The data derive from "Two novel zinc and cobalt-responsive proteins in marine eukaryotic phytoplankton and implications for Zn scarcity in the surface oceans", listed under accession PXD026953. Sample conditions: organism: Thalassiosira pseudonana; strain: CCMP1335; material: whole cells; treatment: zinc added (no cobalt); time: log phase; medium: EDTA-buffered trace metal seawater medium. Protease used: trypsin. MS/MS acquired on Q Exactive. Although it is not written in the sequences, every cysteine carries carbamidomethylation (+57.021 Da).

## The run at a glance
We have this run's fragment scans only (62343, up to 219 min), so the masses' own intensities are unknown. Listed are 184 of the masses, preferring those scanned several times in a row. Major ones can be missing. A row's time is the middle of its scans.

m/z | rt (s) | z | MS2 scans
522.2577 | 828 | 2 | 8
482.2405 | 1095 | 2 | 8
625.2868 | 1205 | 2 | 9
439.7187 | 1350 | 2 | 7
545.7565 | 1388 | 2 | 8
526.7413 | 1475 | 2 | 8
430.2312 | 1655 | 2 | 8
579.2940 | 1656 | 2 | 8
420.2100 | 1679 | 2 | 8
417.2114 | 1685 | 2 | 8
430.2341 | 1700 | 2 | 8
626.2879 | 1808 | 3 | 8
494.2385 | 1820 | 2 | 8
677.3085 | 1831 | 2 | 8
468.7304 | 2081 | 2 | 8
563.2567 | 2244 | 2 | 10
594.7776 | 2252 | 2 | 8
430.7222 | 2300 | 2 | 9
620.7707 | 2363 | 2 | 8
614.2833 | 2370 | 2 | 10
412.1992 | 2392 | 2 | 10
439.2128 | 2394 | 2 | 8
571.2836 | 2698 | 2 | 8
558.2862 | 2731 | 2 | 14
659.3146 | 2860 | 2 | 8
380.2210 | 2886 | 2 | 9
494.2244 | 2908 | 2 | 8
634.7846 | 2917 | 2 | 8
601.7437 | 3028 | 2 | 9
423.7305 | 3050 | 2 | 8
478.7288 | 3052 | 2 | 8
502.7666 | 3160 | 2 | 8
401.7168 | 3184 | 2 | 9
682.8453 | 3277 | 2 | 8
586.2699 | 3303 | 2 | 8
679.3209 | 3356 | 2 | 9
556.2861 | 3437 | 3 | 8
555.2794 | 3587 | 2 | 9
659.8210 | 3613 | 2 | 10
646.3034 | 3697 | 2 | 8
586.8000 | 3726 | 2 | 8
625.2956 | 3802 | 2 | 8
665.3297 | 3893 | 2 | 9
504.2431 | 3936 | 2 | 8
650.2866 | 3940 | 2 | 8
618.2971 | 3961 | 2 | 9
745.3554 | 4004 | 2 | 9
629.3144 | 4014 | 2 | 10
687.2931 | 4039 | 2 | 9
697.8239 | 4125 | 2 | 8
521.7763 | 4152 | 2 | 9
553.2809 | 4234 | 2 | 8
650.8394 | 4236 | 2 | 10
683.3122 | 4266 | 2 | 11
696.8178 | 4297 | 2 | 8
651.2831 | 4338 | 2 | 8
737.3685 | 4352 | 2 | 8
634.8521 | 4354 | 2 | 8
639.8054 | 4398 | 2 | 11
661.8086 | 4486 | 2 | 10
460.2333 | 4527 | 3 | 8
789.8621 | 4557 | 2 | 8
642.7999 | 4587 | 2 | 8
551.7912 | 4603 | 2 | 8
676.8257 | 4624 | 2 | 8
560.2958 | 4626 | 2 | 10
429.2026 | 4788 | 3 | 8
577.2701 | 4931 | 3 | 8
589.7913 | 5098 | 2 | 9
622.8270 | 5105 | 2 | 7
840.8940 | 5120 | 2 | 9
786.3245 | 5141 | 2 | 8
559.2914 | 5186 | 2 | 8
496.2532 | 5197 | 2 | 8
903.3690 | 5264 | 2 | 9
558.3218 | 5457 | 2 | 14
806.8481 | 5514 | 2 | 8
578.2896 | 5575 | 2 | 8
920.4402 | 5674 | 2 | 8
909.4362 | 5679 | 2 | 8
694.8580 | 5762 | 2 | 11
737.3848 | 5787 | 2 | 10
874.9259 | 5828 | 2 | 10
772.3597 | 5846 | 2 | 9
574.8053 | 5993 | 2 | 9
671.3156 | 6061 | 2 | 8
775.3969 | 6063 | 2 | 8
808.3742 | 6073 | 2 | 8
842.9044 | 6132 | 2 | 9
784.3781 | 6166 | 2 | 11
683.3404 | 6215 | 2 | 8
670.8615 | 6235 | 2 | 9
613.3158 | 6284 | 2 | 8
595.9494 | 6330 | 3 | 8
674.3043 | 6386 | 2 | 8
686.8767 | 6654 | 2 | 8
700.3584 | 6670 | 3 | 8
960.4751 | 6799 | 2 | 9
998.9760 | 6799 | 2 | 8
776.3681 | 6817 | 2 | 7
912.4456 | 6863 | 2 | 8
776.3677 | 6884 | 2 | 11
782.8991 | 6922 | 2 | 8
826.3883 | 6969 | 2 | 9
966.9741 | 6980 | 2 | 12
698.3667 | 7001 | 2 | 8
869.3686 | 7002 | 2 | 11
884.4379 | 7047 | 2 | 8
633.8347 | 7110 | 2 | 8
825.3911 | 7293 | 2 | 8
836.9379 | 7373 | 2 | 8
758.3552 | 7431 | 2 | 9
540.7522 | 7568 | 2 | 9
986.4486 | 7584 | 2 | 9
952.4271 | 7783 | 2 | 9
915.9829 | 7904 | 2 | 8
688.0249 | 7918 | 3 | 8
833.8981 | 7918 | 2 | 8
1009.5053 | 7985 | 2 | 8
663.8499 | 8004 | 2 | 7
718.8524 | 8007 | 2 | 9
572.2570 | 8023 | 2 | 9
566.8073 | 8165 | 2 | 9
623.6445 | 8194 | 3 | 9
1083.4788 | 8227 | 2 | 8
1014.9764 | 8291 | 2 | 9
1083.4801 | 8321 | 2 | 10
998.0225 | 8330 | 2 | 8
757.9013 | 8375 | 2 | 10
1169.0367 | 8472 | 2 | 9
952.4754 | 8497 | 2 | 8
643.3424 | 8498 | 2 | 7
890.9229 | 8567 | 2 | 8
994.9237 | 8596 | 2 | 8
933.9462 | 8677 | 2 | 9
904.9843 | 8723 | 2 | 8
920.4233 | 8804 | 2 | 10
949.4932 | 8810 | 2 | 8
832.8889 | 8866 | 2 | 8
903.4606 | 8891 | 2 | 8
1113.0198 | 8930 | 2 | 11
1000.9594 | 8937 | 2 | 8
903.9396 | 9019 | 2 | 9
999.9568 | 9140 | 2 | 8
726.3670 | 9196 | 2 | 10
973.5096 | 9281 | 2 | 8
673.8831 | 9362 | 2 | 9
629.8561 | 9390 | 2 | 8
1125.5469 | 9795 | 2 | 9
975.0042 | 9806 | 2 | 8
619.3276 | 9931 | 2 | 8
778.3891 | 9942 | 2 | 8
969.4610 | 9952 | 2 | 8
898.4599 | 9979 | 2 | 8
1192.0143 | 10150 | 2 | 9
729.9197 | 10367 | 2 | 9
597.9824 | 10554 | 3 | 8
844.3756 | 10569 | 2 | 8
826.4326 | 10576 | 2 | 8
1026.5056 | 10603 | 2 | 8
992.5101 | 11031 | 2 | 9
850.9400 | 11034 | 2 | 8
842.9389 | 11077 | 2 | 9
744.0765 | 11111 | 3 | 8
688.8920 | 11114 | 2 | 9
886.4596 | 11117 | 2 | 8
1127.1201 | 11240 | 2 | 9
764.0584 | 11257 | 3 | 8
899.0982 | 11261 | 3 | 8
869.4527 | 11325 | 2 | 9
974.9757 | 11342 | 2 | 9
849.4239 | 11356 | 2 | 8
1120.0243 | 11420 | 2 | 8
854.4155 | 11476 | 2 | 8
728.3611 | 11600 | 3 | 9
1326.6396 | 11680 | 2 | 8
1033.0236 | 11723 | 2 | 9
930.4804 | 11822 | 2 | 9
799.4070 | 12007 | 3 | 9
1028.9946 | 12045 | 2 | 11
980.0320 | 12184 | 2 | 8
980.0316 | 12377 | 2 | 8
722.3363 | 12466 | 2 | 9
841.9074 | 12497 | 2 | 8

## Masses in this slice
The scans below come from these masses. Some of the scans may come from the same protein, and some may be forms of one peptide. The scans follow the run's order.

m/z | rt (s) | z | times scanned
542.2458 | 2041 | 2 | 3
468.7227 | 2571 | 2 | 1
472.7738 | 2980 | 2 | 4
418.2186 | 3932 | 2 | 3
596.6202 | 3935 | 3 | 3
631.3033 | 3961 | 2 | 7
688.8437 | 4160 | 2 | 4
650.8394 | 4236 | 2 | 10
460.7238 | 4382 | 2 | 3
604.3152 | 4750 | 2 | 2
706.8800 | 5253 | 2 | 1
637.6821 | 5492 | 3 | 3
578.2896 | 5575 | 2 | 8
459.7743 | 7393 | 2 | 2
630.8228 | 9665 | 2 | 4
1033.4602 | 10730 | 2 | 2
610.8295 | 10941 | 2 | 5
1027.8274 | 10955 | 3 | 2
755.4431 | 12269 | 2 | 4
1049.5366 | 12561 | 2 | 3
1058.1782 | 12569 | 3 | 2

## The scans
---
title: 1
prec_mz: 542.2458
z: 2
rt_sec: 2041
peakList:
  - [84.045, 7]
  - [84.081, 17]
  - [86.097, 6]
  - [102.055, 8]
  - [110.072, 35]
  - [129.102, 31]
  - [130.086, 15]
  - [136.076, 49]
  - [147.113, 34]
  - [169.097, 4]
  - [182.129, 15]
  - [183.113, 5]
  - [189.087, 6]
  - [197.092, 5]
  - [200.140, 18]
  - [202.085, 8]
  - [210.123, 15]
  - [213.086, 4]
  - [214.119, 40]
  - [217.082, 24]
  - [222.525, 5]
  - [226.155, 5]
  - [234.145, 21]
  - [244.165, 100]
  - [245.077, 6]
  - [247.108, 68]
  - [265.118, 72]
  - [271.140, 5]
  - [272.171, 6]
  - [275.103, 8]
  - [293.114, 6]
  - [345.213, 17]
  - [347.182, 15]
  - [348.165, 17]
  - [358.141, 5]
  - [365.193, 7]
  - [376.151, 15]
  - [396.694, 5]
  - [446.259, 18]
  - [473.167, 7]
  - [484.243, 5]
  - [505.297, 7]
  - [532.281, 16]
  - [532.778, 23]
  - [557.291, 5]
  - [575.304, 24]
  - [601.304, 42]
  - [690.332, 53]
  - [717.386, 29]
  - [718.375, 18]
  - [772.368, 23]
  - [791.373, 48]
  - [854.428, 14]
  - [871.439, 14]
What each peak is:
  147.113 y(1) +K
  244.165 y(2) +P
  345.213 y(3) +T
  446.259 y(4) +T
  575.304 y(5) +E
  690.332 y(6) +D
  791.373 y(7) +T
  293.114 b(2) +EY
  129.102 y(1)-18
  130.086 y(1)-17
  226.155 y(2)-18
  557.291 y(5)-18
  275.103 b(2)-18
  376.151 b(3)-18
  102.055 a(1)
  265.118 a(2)
  189.087 internal TD-28
  217.082 internal TD
  245.077 internal DE
  84.045 immonium E-18
  84.081 immonium K-17
  136.076 immonium Y
Top hit: EYTDETTPK (confident, 99%)
Protein: Ascorbate peroxidase (THAPSDRAFT_38724, B8CFA9, Thalassiosira pseudonana)

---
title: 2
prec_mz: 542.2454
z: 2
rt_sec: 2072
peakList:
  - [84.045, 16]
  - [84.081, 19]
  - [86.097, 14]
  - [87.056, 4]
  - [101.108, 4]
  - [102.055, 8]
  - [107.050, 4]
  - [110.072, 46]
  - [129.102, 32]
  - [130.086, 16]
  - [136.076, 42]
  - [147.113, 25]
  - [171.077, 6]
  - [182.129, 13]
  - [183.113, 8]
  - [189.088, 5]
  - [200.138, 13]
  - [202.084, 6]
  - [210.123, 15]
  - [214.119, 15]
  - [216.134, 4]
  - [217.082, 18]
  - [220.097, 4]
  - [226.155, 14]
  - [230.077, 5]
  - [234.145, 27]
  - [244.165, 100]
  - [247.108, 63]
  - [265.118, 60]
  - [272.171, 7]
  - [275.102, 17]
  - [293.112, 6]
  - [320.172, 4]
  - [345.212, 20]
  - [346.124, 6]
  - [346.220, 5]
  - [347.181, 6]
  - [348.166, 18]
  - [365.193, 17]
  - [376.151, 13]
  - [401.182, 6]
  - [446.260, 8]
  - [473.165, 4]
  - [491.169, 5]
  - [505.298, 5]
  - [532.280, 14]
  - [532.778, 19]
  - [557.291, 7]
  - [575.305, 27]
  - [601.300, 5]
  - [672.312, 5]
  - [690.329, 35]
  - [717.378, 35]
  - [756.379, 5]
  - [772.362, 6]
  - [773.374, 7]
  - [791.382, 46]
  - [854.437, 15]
The same precursor as scan 1. Recurring here: scan 1's b(2), y(1), y(2), y(3), y(4), y(5), y(6) and y(7).
What each peak is:
  147.113 y(1) +K
  244.165 y(2) +P
  345.212 y(3) +T
  446.260 y(4) +T
  575.305 y(5) +E
  690.329 y(6) +D
  791.382 y(7) +T
  293.112 b(2) +EY
  129.102 y(1)-18
  130.086 y(1)-17
  226.155 y(2)-18
  557.291 y(5)-18
  672.312 y(6)-18
  773.374 y(7)-18
  275.102 b(2)-18
  376.151 b(3)-18
  491.169 b(4)-18
  102.055 a(1)
  265.118 a(2)
  189.088 internal TD-28
  217.082 internal TD
  346.124 internal TDE
  84.045 immonium E-18
  84.081 immonium K-17
  101.108 immonium K
  136.076 immonium Y
Top hit: EYTDETTPK (confident, 99%)
Protein: Ascorbate peroxidase (THAPSDRAFT_38724, B8CFA9, Thalassiosira pseudonana)

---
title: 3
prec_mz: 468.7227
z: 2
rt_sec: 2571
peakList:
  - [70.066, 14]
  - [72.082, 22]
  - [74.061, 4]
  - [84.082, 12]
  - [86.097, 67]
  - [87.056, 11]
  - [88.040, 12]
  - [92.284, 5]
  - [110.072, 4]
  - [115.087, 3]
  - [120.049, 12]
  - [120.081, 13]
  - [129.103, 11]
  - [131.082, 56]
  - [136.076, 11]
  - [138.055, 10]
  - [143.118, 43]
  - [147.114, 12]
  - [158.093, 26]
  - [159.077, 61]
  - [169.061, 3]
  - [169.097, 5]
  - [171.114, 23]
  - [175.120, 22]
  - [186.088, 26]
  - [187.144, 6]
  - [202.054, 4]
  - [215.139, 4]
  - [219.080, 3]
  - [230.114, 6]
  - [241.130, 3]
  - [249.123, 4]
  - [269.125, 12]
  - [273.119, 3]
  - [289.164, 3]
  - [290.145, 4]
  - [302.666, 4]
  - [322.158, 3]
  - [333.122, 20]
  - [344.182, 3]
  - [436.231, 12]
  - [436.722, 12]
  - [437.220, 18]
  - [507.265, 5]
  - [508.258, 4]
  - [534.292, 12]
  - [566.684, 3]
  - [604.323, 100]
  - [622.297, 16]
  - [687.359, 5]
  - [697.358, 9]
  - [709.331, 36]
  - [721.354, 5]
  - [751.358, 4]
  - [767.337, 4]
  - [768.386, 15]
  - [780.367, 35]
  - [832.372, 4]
What each peak is:
  175.120 y(1) +R
  289.164 y(3) +GG
  436.231 y(4) +F
  507.265 y(5) +A
  604.323 y(6) +P
  302.666 y(6)^2
  751.358 y(7) +M[Oxidation]
  186.088 b(2) +NA
  333.122 b(3) +M[Oxidation]
  687.359 y(7)-64
  169.061 b(2)-17
  269.125 b(3)-64
  87.056 a(1)
  158.093 a(2)
  436.722 p-64^2
  70.066 immonium P
  120.081 immonium F
Top hit: NAM[Oxidation]PAFGGR (confident, 99%)
Protein: Cytochrome c-553 (THAPSDRAFT_35934, B8C6L5, Thalassiosira pseudonana)

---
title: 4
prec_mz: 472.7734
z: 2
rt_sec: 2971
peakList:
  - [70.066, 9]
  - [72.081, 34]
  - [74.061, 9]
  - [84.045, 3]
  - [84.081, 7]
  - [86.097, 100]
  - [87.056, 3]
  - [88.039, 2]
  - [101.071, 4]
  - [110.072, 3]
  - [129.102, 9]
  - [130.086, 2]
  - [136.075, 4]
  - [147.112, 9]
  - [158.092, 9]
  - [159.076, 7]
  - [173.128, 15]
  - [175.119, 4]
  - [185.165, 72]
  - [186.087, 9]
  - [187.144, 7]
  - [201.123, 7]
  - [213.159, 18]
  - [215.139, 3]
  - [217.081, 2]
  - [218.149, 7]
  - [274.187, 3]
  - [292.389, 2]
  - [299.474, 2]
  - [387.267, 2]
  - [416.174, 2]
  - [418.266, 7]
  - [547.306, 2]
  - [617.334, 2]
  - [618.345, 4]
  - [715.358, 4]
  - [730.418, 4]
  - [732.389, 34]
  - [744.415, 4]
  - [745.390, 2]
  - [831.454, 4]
What each peak is:
  147.112 y(1) +K
  218.149 y(2) +A
  418.266 y(4) +TV
  547.306 y(5) +E
  618.345 y(6) +A
  732.389 y(7) +N
  831.454 y(8) +V
  213.159 b(2) +LV
  129.102 y(1)-18
  130.086 y(1)-17
  201.123 y(2)-17
  715.358 y(7)-17
  185.165 a(2)
  158.092 internal NA-28
  186.087 internal NA
  416.174 internal NAET
  72.081 immonium V
  74.061 immonium T
  84.045 immonium E-18
  84.081 immonium K-17
  86.097 immonium L/I
  87.056 immonium N
Top hit: LVNAETVAK (confident, 99%)
Protein: Glutamate dehydrogenase (GDH_2, B8C1E2, Thalassiosira pseudonana)

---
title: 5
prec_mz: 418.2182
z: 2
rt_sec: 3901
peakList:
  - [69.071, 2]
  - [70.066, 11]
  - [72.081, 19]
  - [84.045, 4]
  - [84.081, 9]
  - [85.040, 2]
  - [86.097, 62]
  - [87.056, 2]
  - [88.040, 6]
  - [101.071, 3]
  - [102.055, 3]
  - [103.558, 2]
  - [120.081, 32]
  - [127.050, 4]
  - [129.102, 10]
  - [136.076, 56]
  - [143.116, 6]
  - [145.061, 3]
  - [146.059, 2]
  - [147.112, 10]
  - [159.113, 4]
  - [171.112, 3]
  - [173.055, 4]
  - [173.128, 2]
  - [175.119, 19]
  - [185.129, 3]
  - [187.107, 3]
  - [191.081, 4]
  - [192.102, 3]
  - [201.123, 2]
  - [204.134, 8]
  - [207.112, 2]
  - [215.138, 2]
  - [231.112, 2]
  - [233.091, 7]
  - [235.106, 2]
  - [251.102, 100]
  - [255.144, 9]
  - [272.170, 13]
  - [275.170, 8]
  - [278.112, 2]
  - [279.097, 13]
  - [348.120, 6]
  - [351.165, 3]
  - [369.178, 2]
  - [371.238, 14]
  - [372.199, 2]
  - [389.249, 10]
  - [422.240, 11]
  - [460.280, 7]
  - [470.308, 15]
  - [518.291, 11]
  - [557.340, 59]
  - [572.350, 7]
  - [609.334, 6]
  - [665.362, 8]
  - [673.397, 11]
What each peak is:
  175.119 y(1) +R
  272.170 y(2) +P
  371.238 y(3) +V
  470.308 y(4) +V
  557.340 y(5) +S
  279.097 b(2) +DY
  255.144 y(2)-17
  348.120 b(3)-18
  88.040 a(1)
  251.102 a(2)
  159.113 internal SV-28
  187.107 internal SV
  70.066 immonium P
  72.081 immonium V
  136.076 immonium Y
Top hit: DYSVVPR (confident, 99%)
Protein: Vacuolar proton pump subunit B (VAT1, B8C0L1, Thalassiosira pseudonana)

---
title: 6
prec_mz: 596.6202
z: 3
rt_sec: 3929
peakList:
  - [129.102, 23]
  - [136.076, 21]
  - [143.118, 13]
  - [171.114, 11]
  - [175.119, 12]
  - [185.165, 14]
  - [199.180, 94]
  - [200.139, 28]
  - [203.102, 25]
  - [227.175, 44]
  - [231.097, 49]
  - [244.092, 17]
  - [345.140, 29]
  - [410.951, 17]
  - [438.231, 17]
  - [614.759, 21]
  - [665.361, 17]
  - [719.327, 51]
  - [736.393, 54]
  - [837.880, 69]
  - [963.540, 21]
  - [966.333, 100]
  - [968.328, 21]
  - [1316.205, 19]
What each peak is: none made
Top hit: no confident match

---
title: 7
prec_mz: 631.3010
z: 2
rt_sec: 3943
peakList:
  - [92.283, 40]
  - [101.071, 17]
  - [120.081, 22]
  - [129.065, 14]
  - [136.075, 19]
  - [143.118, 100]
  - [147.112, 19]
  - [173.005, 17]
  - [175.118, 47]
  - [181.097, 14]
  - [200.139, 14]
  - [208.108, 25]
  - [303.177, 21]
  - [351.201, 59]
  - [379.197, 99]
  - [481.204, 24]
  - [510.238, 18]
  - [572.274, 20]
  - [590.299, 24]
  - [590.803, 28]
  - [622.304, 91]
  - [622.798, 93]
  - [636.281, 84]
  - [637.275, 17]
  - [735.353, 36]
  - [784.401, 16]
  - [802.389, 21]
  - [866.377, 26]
What each peak is:
  175.118 y(1) +R
  303.177 y(2) +Q
  636.281 y(5) +GM[Oxidation]E
  735.353 y(6) +V
  866.377 y(7) +M
  572.274 y(5)-64
  802.389 y(7)-64
  208.108 b(2)-18
  379.197 b(4)-17
  510.238 b(5)-17
  101.071 a(1)
  622.304 p-18^2
  622.798 p-17^2
Top hit: QPGIMVGM[Oxidation]EQR (probable, 90%)
Protein: Actin-like protein (ACT1, B8CFV4, Thalassiosira pseudonana)

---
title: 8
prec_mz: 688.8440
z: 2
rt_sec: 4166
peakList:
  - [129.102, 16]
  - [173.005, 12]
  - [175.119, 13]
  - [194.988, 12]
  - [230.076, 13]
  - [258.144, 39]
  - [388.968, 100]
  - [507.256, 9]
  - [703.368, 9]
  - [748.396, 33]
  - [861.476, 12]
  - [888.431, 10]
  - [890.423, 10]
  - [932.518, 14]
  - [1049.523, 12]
What each peak is:
  175.119 y(1) +R
  507.256 y(5)
  748.396 y(7) +LQ
  861.476 y(8) +I
  932.518 y(9) +A
  230.076 b(2) +DN
Top hit: DNSQAILQSASSR (confident, 99%)
Protein: Cell division cycle protein 48 (cdc48-2, B8C2N8, Thalassiosira pseudonana)

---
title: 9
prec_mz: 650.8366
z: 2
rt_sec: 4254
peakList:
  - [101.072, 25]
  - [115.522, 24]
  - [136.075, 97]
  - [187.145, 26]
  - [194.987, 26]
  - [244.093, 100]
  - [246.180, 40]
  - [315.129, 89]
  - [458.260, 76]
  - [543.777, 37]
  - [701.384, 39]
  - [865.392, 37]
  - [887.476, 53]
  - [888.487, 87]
What each peak is:
  246.180 y(2) +VK
  458.260 y(4) +PD
  701.384 y(7) +TAA
  887.476 y(9) +SV
  244.093 b(3) +AGD
  315.129 b(4) +A
  101.072 a(2)
Top hit: AGDAVSVTAAPDVK (probable, 90%)
Protein: Cell division cycle protein 48 (cdc48-2, B8C2N8, Thalassiosira pseudonana)

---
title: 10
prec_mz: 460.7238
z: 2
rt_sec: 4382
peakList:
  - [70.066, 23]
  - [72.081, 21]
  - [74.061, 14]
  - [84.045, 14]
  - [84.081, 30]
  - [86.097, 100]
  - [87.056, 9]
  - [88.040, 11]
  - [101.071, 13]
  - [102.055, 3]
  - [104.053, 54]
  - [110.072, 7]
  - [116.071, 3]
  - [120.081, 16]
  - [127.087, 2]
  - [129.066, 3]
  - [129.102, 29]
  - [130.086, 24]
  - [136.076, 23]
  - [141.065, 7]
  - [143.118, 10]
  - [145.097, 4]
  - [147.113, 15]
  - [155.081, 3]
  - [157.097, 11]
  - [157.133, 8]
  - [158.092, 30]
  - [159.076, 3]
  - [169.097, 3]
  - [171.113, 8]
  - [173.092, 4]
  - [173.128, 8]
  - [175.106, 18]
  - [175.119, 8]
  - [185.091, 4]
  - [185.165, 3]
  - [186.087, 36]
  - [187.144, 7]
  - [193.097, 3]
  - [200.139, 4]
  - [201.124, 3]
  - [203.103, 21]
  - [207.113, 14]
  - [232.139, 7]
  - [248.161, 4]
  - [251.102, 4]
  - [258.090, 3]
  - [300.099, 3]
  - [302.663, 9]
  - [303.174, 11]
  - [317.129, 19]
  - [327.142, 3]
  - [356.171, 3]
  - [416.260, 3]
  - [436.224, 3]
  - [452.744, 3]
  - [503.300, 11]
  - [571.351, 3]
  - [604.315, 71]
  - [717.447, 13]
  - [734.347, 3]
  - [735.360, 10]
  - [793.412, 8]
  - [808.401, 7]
Compared with scan 3, this peptide measures about 16.00 Da lighter. The peaks in common include scan 3's b(2), y(1), y(4), y(6) and y(6)^2. Shifted by that mass: scan 3's b(3) to 317.129, y(7) to 735.360.
What each peak is:
  175.119 y(1) +R
  232.139 y(2) +G
  436.224 y(4) +FG
  604.315 y(6) +PA
  302.663 y(6)^2
  735.360 y(7) +M
  186.087 b(2) +NA
  317.129 b(3) +M
  300.099 b(3)-17
  87.056 a(1)
  158.092 a(2)
  70.066 immonium P
  104.053 immonium M
  120.081 immonium F
Top hit: NAMPAFGGR (confident, 99%)
Protein: Cytochrome c-553 (THAPSDRAFT_35934, B8C6L5, Thalassiosira pseudonana)

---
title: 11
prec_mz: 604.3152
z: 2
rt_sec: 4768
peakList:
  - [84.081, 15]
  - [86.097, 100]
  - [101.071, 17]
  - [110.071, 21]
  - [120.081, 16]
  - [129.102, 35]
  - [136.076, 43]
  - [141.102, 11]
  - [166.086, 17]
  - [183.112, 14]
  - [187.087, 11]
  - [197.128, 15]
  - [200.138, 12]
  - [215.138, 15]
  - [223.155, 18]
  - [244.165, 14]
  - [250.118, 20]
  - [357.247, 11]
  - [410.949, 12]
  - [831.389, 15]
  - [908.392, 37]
What each peak is:
  244.165 y(2) +PK
  357.247 y(3) +I
  129.102 y(1)-18
  84.081 immonium K-17
  86.097 immonium L/I
  136.076 immonium Y
Top hit: KNYGDCLIPK (possible, 45%)
Protein: Helicase-associated domain-containing protein (CTEN210_15581, A0AAD3HD14, Chaetoceros tenuissimus), if the peptide is right

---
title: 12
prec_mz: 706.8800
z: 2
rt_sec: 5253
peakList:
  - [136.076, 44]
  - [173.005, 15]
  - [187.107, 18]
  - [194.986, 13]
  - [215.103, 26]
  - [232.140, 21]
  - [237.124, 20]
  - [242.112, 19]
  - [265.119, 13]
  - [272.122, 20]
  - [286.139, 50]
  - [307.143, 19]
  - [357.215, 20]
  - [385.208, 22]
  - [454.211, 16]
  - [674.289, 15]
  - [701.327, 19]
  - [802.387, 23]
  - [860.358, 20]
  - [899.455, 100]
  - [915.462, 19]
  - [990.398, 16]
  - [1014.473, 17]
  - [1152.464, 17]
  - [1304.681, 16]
What each peak is:
  701.327 y(7)
  802.387 y(8) +T
  915.462 y(9) +L
  272.122 b(3) +AAE
  385.208 b(4) +I
  357.215 a(4)
Top hit: AAEILLTSPNGGNR (probable, 90%)
Protein: Phenylalanine--tRNA ligase beta subunit (THAPSDRAFT_33046, B8BYM8, Thalassiosira pseudonana)

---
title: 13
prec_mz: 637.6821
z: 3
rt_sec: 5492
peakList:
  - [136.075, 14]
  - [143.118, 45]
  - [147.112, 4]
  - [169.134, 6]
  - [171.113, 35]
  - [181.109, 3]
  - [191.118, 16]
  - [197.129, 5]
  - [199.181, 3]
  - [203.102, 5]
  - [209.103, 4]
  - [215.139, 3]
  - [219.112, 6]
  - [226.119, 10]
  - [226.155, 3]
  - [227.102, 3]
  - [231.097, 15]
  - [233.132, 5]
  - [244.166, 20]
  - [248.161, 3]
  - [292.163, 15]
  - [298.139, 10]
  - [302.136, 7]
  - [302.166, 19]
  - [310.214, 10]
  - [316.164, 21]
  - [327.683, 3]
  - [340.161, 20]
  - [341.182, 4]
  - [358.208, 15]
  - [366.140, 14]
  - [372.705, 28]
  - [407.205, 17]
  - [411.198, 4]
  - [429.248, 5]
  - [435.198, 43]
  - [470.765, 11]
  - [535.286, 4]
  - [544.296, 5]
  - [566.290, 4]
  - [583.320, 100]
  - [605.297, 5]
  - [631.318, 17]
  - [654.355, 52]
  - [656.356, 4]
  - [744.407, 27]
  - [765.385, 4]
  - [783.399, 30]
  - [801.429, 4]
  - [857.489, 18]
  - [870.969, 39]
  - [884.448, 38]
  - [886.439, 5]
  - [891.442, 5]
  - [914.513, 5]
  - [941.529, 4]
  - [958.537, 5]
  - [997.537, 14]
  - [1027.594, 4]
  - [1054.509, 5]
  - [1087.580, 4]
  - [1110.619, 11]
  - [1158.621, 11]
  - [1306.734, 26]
What each peak is:
  147.112 y(1) +K
  244.166 y(2) +P
  358.208 y(3) +N
  583.320 y(5) +PQ
  292.163 y(5)^2
  654.355 y(6) +A
  327.683 y(6)^2
  783.399 y(7) +E
  884.448 y(8) +T
  997.537 y(9) +L
  1110.619 y(10) +L
  1306.734 y(12) +PV
  870.969 y(16)^2
  171.113 b(2) +VA
  605.297 b(6)
  801.429 b(8) +PV
  914.513 b(9) +L
  1027.594 b(10) +L
  226.155 y(2)-18
  341.182 y(3)-17
  566.290 y(5)-17
  765.385 y(7)-18
  143.118 a(2)
  169.134 internal PV-28
  181.109 internal AH-28
  197.129 internal PV
  203.102 internal TE-28
  209.103 internal AH
  215.139 internal LT
  226.119 internal PQ
  227.102 internal PE
  231.097 internal TE
  298.139 internal APE
  302.136 internal TEA
  310.214 internal PVL
  340.161 internal PQN
  411.198 internal APQN
  435.198 internal PEAH
  631.318 internal PEAHPV
Top hit: VAPEAHPVLLTEAPQNPK (confident, 99%)
Protein: Actin-like protein (ACT1, B8CFV4, Thalassiosira pseudonana)

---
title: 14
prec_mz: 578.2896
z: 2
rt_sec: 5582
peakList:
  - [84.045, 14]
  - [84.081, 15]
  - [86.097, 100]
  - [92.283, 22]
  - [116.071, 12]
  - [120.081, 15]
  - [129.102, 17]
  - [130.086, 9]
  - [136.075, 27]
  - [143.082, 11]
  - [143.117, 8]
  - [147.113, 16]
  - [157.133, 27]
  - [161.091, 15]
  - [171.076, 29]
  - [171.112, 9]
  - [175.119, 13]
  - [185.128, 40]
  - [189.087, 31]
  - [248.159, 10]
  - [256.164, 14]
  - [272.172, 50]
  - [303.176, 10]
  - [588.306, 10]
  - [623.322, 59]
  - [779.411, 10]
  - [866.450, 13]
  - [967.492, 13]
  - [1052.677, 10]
What each peak is:
  147.113 y(1) +K
  248.159 y(2) +T
  623.322 y(5) +PFM
  779.411 y(7) +GV
  866.450 y(8) +S
  967.492 y(9) +T
  189.087 b(2) +ST
  129.102 y(1)-18
  130.086 y(1)-17
  171.076 b(2)-18
  161.091 a(2)
  84.081 immonium K-17
  120.081 immonium F
Top hit: STTSGVPFMTK (confident, 99%)
Protein: Glutamate dehydrogenase (GDH_2, B8C1E2, Thalassiosira pseudonana)

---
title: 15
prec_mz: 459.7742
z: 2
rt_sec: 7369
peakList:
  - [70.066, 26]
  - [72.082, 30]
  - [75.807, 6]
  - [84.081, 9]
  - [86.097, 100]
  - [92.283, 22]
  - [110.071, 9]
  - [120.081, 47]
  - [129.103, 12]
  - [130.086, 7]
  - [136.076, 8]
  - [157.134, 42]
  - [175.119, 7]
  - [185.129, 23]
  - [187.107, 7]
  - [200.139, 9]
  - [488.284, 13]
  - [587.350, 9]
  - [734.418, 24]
What each peak is:
  175.119 y(1) +R
  488.284 y(4) +EIA
  587.350 y(5) +V
  734.418 y(6) +F
  185.129 b(2) +AL
  157.134 a(2)
  72.082 immonium V
  86.097 immonium L/I
  120.081 immonium F
Top hit: ALFVEIAR (confident, 98%)
Protein: Canine-like rab-type small G protein (THAPSDRAFT_261381, B8BUG2, Thalassiosira pseudonana)

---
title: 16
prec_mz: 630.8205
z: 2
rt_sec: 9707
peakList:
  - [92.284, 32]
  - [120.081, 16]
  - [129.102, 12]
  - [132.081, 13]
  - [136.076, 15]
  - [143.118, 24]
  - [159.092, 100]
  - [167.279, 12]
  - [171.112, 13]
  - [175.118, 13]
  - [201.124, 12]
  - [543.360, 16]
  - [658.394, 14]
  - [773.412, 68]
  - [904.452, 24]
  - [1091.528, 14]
What each peak is:
  175.118 y(1) +R
  543.360 y(5)
  773.412 y(7) +DD
  904.452 y(8) +M
  171.112 b(2) +VA
  143.118 a(2)
  159.092 immonium W
Top hit: VAWMDDLGVVR (confident, 99%)
Protein: Glutamate dehydrogenase (GDH_2, B8C1E2, Thalassiosira pseudonana)

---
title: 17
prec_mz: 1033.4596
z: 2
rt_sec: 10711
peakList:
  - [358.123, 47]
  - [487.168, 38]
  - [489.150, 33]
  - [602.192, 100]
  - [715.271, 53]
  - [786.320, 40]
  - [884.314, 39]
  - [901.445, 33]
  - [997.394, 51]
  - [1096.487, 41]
What each peak is:
  884.314 y(8)
  997.394 y(9) +I
  1096.487 y(10) +V
  358.123 b(3) +[Acetyl]-ADE
  487.168 b(4) +E
  602.192 b(5) +D
  715.271 b(6) +I
  786.320 b(7) +A
Top hit: [Acetyl]-ADEEDIAALVIDNGSGM[Oxidation]CK (probable, 90%)
Protein: Actin-like protein (ACT1, B8CFV4, Thalassiosira pseudonana)

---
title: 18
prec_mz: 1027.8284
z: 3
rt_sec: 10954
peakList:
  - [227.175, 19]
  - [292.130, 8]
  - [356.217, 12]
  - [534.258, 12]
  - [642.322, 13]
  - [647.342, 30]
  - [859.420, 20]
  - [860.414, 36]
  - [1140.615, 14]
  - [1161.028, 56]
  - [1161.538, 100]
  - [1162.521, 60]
What each peak is:
  859.420 y(8)
  1161.028 y(21)^2
  227.175 b(2) +LL
  356.217 b(3) +E
  647.342 b(6) +YGA
  292.130 internal YGA
  1161.538 y(21)^2+i
Top hit: LLEYGAIPLTFSDESGHVYEPNGIDESK isolated at M+1 (possible, 50%); alternatively LLEYGAIPLTFSDESGHVYEPN[Deamidated]GIDESK (unlikely, 10%)
The 1 Da shift has two readings: isotope or deamidation.
Protein: Glutamate dehydrogenase (GDH_2, B8C1E2, Thalassiosira pseudonana), if the peptide is right

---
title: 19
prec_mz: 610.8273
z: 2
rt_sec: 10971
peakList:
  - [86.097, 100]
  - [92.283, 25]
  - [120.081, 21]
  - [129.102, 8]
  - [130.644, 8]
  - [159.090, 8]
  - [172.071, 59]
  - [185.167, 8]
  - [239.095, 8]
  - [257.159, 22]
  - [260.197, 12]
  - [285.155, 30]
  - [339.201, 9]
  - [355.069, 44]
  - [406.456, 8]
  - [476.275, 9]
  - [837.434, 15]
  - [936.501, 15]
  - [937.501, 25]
What each peak is:
  260.197 y(2) +LK
  476.275 y(4) +TD
  837.434 y(7) +DFV
  936.501 y(8) +V
  172.071 b(2) +GN
  285.155 b(3) +I
  129.102 y(1)-18
  257.159 a(3)
  86.097 immonium L/I
  120.081 immonium F
Top hit: GNIVDFVTDLK (confident, 99%)
Protein: CENP-V/GFA domain-containing protein (THAPSDRAFT_4783, B8C0A2, Thalassiosira pseudonana)

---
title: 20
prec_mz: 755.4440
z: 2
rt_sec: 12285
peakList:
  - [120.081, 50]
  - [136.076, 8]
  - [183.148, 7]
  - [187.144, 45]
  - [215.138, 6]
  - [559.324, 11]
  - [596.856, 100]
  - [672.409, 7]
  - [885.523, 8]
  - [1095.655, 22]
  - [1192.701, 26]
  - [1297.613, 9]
What each peak is:
  559.324 y(5)
  672.409 y(6) +L
  885.523 y(8) +NV
  1095.655 y(10) +PI
  1192.701 y(11) +P
  596.856 y(11)^2
  120.081 immonium F
Top hit: GIFPPINVLPSLSR (probable, 90%)
Protein: Vacuolar proton pump subunit B (VAT1, B8C0L1, Thalassiosira pseudonana)

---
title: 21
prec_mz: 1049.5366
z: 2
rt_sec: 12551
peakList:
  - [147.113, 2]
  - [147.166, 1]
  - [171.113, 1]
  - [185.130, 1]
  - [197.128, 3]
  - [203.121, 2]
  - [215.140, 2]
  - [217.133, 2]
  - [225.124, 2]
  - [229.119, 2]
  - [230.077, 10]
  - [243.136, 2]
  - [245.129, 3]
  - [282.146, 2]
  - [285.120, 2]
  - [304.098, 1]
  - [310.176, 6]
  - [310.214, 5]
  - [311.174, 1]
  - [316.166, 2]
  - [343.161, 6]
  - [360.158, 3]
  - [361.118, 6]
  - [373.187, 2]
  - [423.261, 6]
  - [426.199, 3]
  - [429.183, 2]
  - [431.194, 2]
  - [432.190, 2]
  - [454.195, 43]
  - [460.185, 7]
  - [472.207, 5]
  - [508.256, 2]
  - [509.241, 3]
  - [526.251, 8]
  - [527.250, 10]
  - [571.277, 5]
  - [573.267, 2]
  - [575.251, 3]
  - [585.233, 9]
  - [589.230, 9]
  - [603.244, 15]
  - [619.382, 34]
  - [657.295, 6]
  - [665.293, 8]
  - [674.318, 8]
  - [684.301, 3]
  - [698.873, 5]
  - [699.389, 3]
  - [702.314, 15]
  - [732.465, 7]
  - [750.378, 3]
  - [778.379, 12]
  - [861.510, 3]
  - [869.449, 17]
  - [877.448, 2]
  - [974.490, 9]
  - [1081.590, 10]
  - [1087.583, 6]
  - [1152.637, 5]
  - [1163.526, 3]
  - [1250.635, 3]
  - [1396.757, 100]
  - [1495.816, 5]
What each peak is: none made
Top hit: unassigned

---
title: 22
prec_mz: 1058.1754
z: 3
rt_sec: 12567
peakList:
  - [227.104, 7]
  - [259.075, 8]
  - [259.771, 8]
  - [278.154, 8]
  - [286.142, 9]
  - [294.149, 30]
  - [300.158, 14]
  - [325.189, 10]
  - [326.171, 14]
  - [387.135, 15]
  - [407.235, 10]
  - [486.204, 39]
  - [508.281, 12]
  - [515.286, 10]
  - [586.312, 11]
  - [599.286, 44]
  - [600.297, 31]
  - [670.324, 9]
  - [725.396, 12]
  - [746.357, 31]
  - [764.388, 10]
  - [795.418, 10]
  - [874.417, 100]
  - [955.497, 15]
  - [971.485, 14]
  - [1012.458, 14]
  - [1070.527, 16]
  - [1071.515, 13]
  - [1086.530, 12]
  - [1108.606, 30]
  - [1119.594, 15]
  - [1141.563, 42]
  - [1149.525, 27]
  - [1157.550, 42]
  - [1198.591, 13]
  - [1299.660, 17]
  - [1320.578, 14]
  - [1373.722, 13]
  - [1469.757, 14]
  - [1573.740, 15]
What each peak is:
  294.149 y(2) +M[Oxidation]K
  407.235 y(3) +I
  508.281 y(4) +T
  1086.530 y(9)
  1157.550 y(10) +A
  1573.740 y(14)
  387.135 b(3) +CPE
  486.204 b(4) +V
  599.286 b(5) +L
  746.357 b(6) +F
  874.417 b(7) +Q
  971.485 b(8) +P
  1198.591 b(10) +NL
  1299.660 b(11) +T
  1469.757 b(13) +GL
  227.104 internal PE
  286.142 internal DGI
  300.158 internal GLE
  325.189 internal PNL
  326.171 internal PEV
Top hit: CPEVLFQPNLTGLEMDGIADSTFQTIM[Oxidation]K isolated at M+1 (confident, 98%)
Protein: Actin-like protein (ACT1, B8CFV4, Thalassiosira pseudonana)

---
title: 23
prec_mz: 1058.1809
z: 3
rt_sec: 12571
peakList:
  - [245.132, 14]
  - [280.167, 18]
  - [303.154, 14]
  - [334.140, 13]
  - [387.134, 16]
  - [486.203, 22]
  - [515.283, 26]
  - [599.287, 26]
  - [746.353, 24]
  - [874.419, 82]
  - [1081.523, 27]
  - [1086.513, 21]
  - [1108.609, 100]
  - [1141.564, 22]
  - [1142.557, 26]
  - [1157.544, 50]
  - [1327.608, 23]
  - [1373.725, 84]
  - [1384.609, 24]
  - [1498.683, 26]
What each peak is:
  1086.513 y(9)
  1157.544 y(10) +A
  387.134 b(3) +CPE
  486.203 b(4) +V
  599.287 b(5) +L
  746.353 b(6) +F
  874.419 b(7) +Q
Top hit: CPEVLFQPNLTGLEMDGIADSTFQTIM[Oxidation]K isolated at M+1 (probable, 85%)
Protein: Actin-like protein (ACT1, B8CFV4, Thalassiosira pseudonana)

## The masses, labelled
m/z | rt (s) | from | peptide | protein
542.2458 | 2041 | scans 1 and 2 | EYTDETTPK | Ascorbate peroxidase (B8CFA9)
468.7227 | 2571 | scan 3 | NAM[Oxidation]PAFGGR | Cytochrome c-553 (B8C6L5)
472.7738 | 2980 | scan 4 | LVNAETVAK | Glutamate dehydrogenase (B8C1E2)
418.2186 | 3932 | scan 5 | DYSVVPR | VAT1
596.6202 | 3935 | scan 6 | not assigned | -
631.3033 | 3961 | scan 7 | QPGIMVGM[Oxidation]EQR | ACT1
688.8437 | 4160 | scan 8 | DNSQAILQSASSR | cdc48-2
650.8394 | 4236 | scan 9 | AGDAVSVTAAPDVK | cdc48-2
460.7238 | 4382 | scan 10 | NAMPAFGGR | Cytochrome c-553 (B8C6L5)
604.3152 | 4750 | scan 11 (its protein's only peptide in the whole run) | KNYGDCLIPK (only a guess) | Helicase-associated domain-containing protein (A0AAD3HD14), if the peptide is right (rests on one peptide)
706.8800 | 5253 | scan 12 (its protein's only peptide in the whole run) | AAEILLTSPNGGNR | Phenylalanine--tRNA ligase beta subunit (B8BYM8) (rests on one peptide)
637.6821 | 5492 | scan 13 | VAPEAHPVLLTEAPQNPK | ACT1
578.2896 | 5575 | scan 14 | STTSGVPFMTK | Glutamate dehydrogenase (B8C1E2)
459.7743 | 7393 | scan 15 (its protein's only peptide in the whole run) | ALFVEIAR | Canine-like rab-type small G protein (B8BUG2) (rests on one peptide)
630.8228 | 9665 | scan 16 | VAWMDDLGVVR | Glutamate dehydrogenase (B8C1E2)
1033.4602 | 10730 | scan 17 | [Acetyl]-ADEEDIAALVIDNGSGM[Oxidation]CK | ACT1
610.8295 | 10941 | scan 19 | GNIVDFVTDLK | CENP-V/GFA domain-containing protein (B8C0A2)
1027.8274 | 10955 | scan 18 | LLEYGAIPLTFSDESGHVYEPNGIDESK isolated at M+1 (uncertain) | Glutamate dehydrogenase (B8C1E2), if the peptide is right
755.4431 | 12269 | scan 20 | GIFPPINVLPSLSR | VAT1
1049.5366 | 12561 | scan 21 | not assigned | -
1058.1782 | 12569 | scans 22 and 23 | CPEVLFQPNLTGLEMDGIADSTFQTIM[Oxidation]K isolated at M+1 | ACT1

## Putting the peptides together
- Scans 4, 14 and 16: 3 peptides of Glutamate dehydrogenase (GDH_2, B8C1E2, Thalassiosira pseudonana). These scans cover residues 136-146, 261-271 and 393-401 of its 504 residues. Scan 18 may belong here too.
- Scans 5 and 20: 2 peptides of Vacuolar proton pump subunit B (VAT1, B8C0L1, Thalassiosira pseudonana). These scans cover residues 24-30 and 372-385 of its 506 residues.
- Scans 7, 13, 17, 22 and 23: 4 peptides of Actin-like protein (ACT1, B8CFV4, Thalassiosira pseudonana). These scans cover residues 2-20, 42-52, 98-115 and 259-286 of its 377 residues.
- Scans 8 and 9: 2 peptides of Cell division cycle protein 48 (cdc48-2, B8C2N8, Thalassiosira pseudonana). These scans cover residues 101-113 and 186-199 of its 904 residues.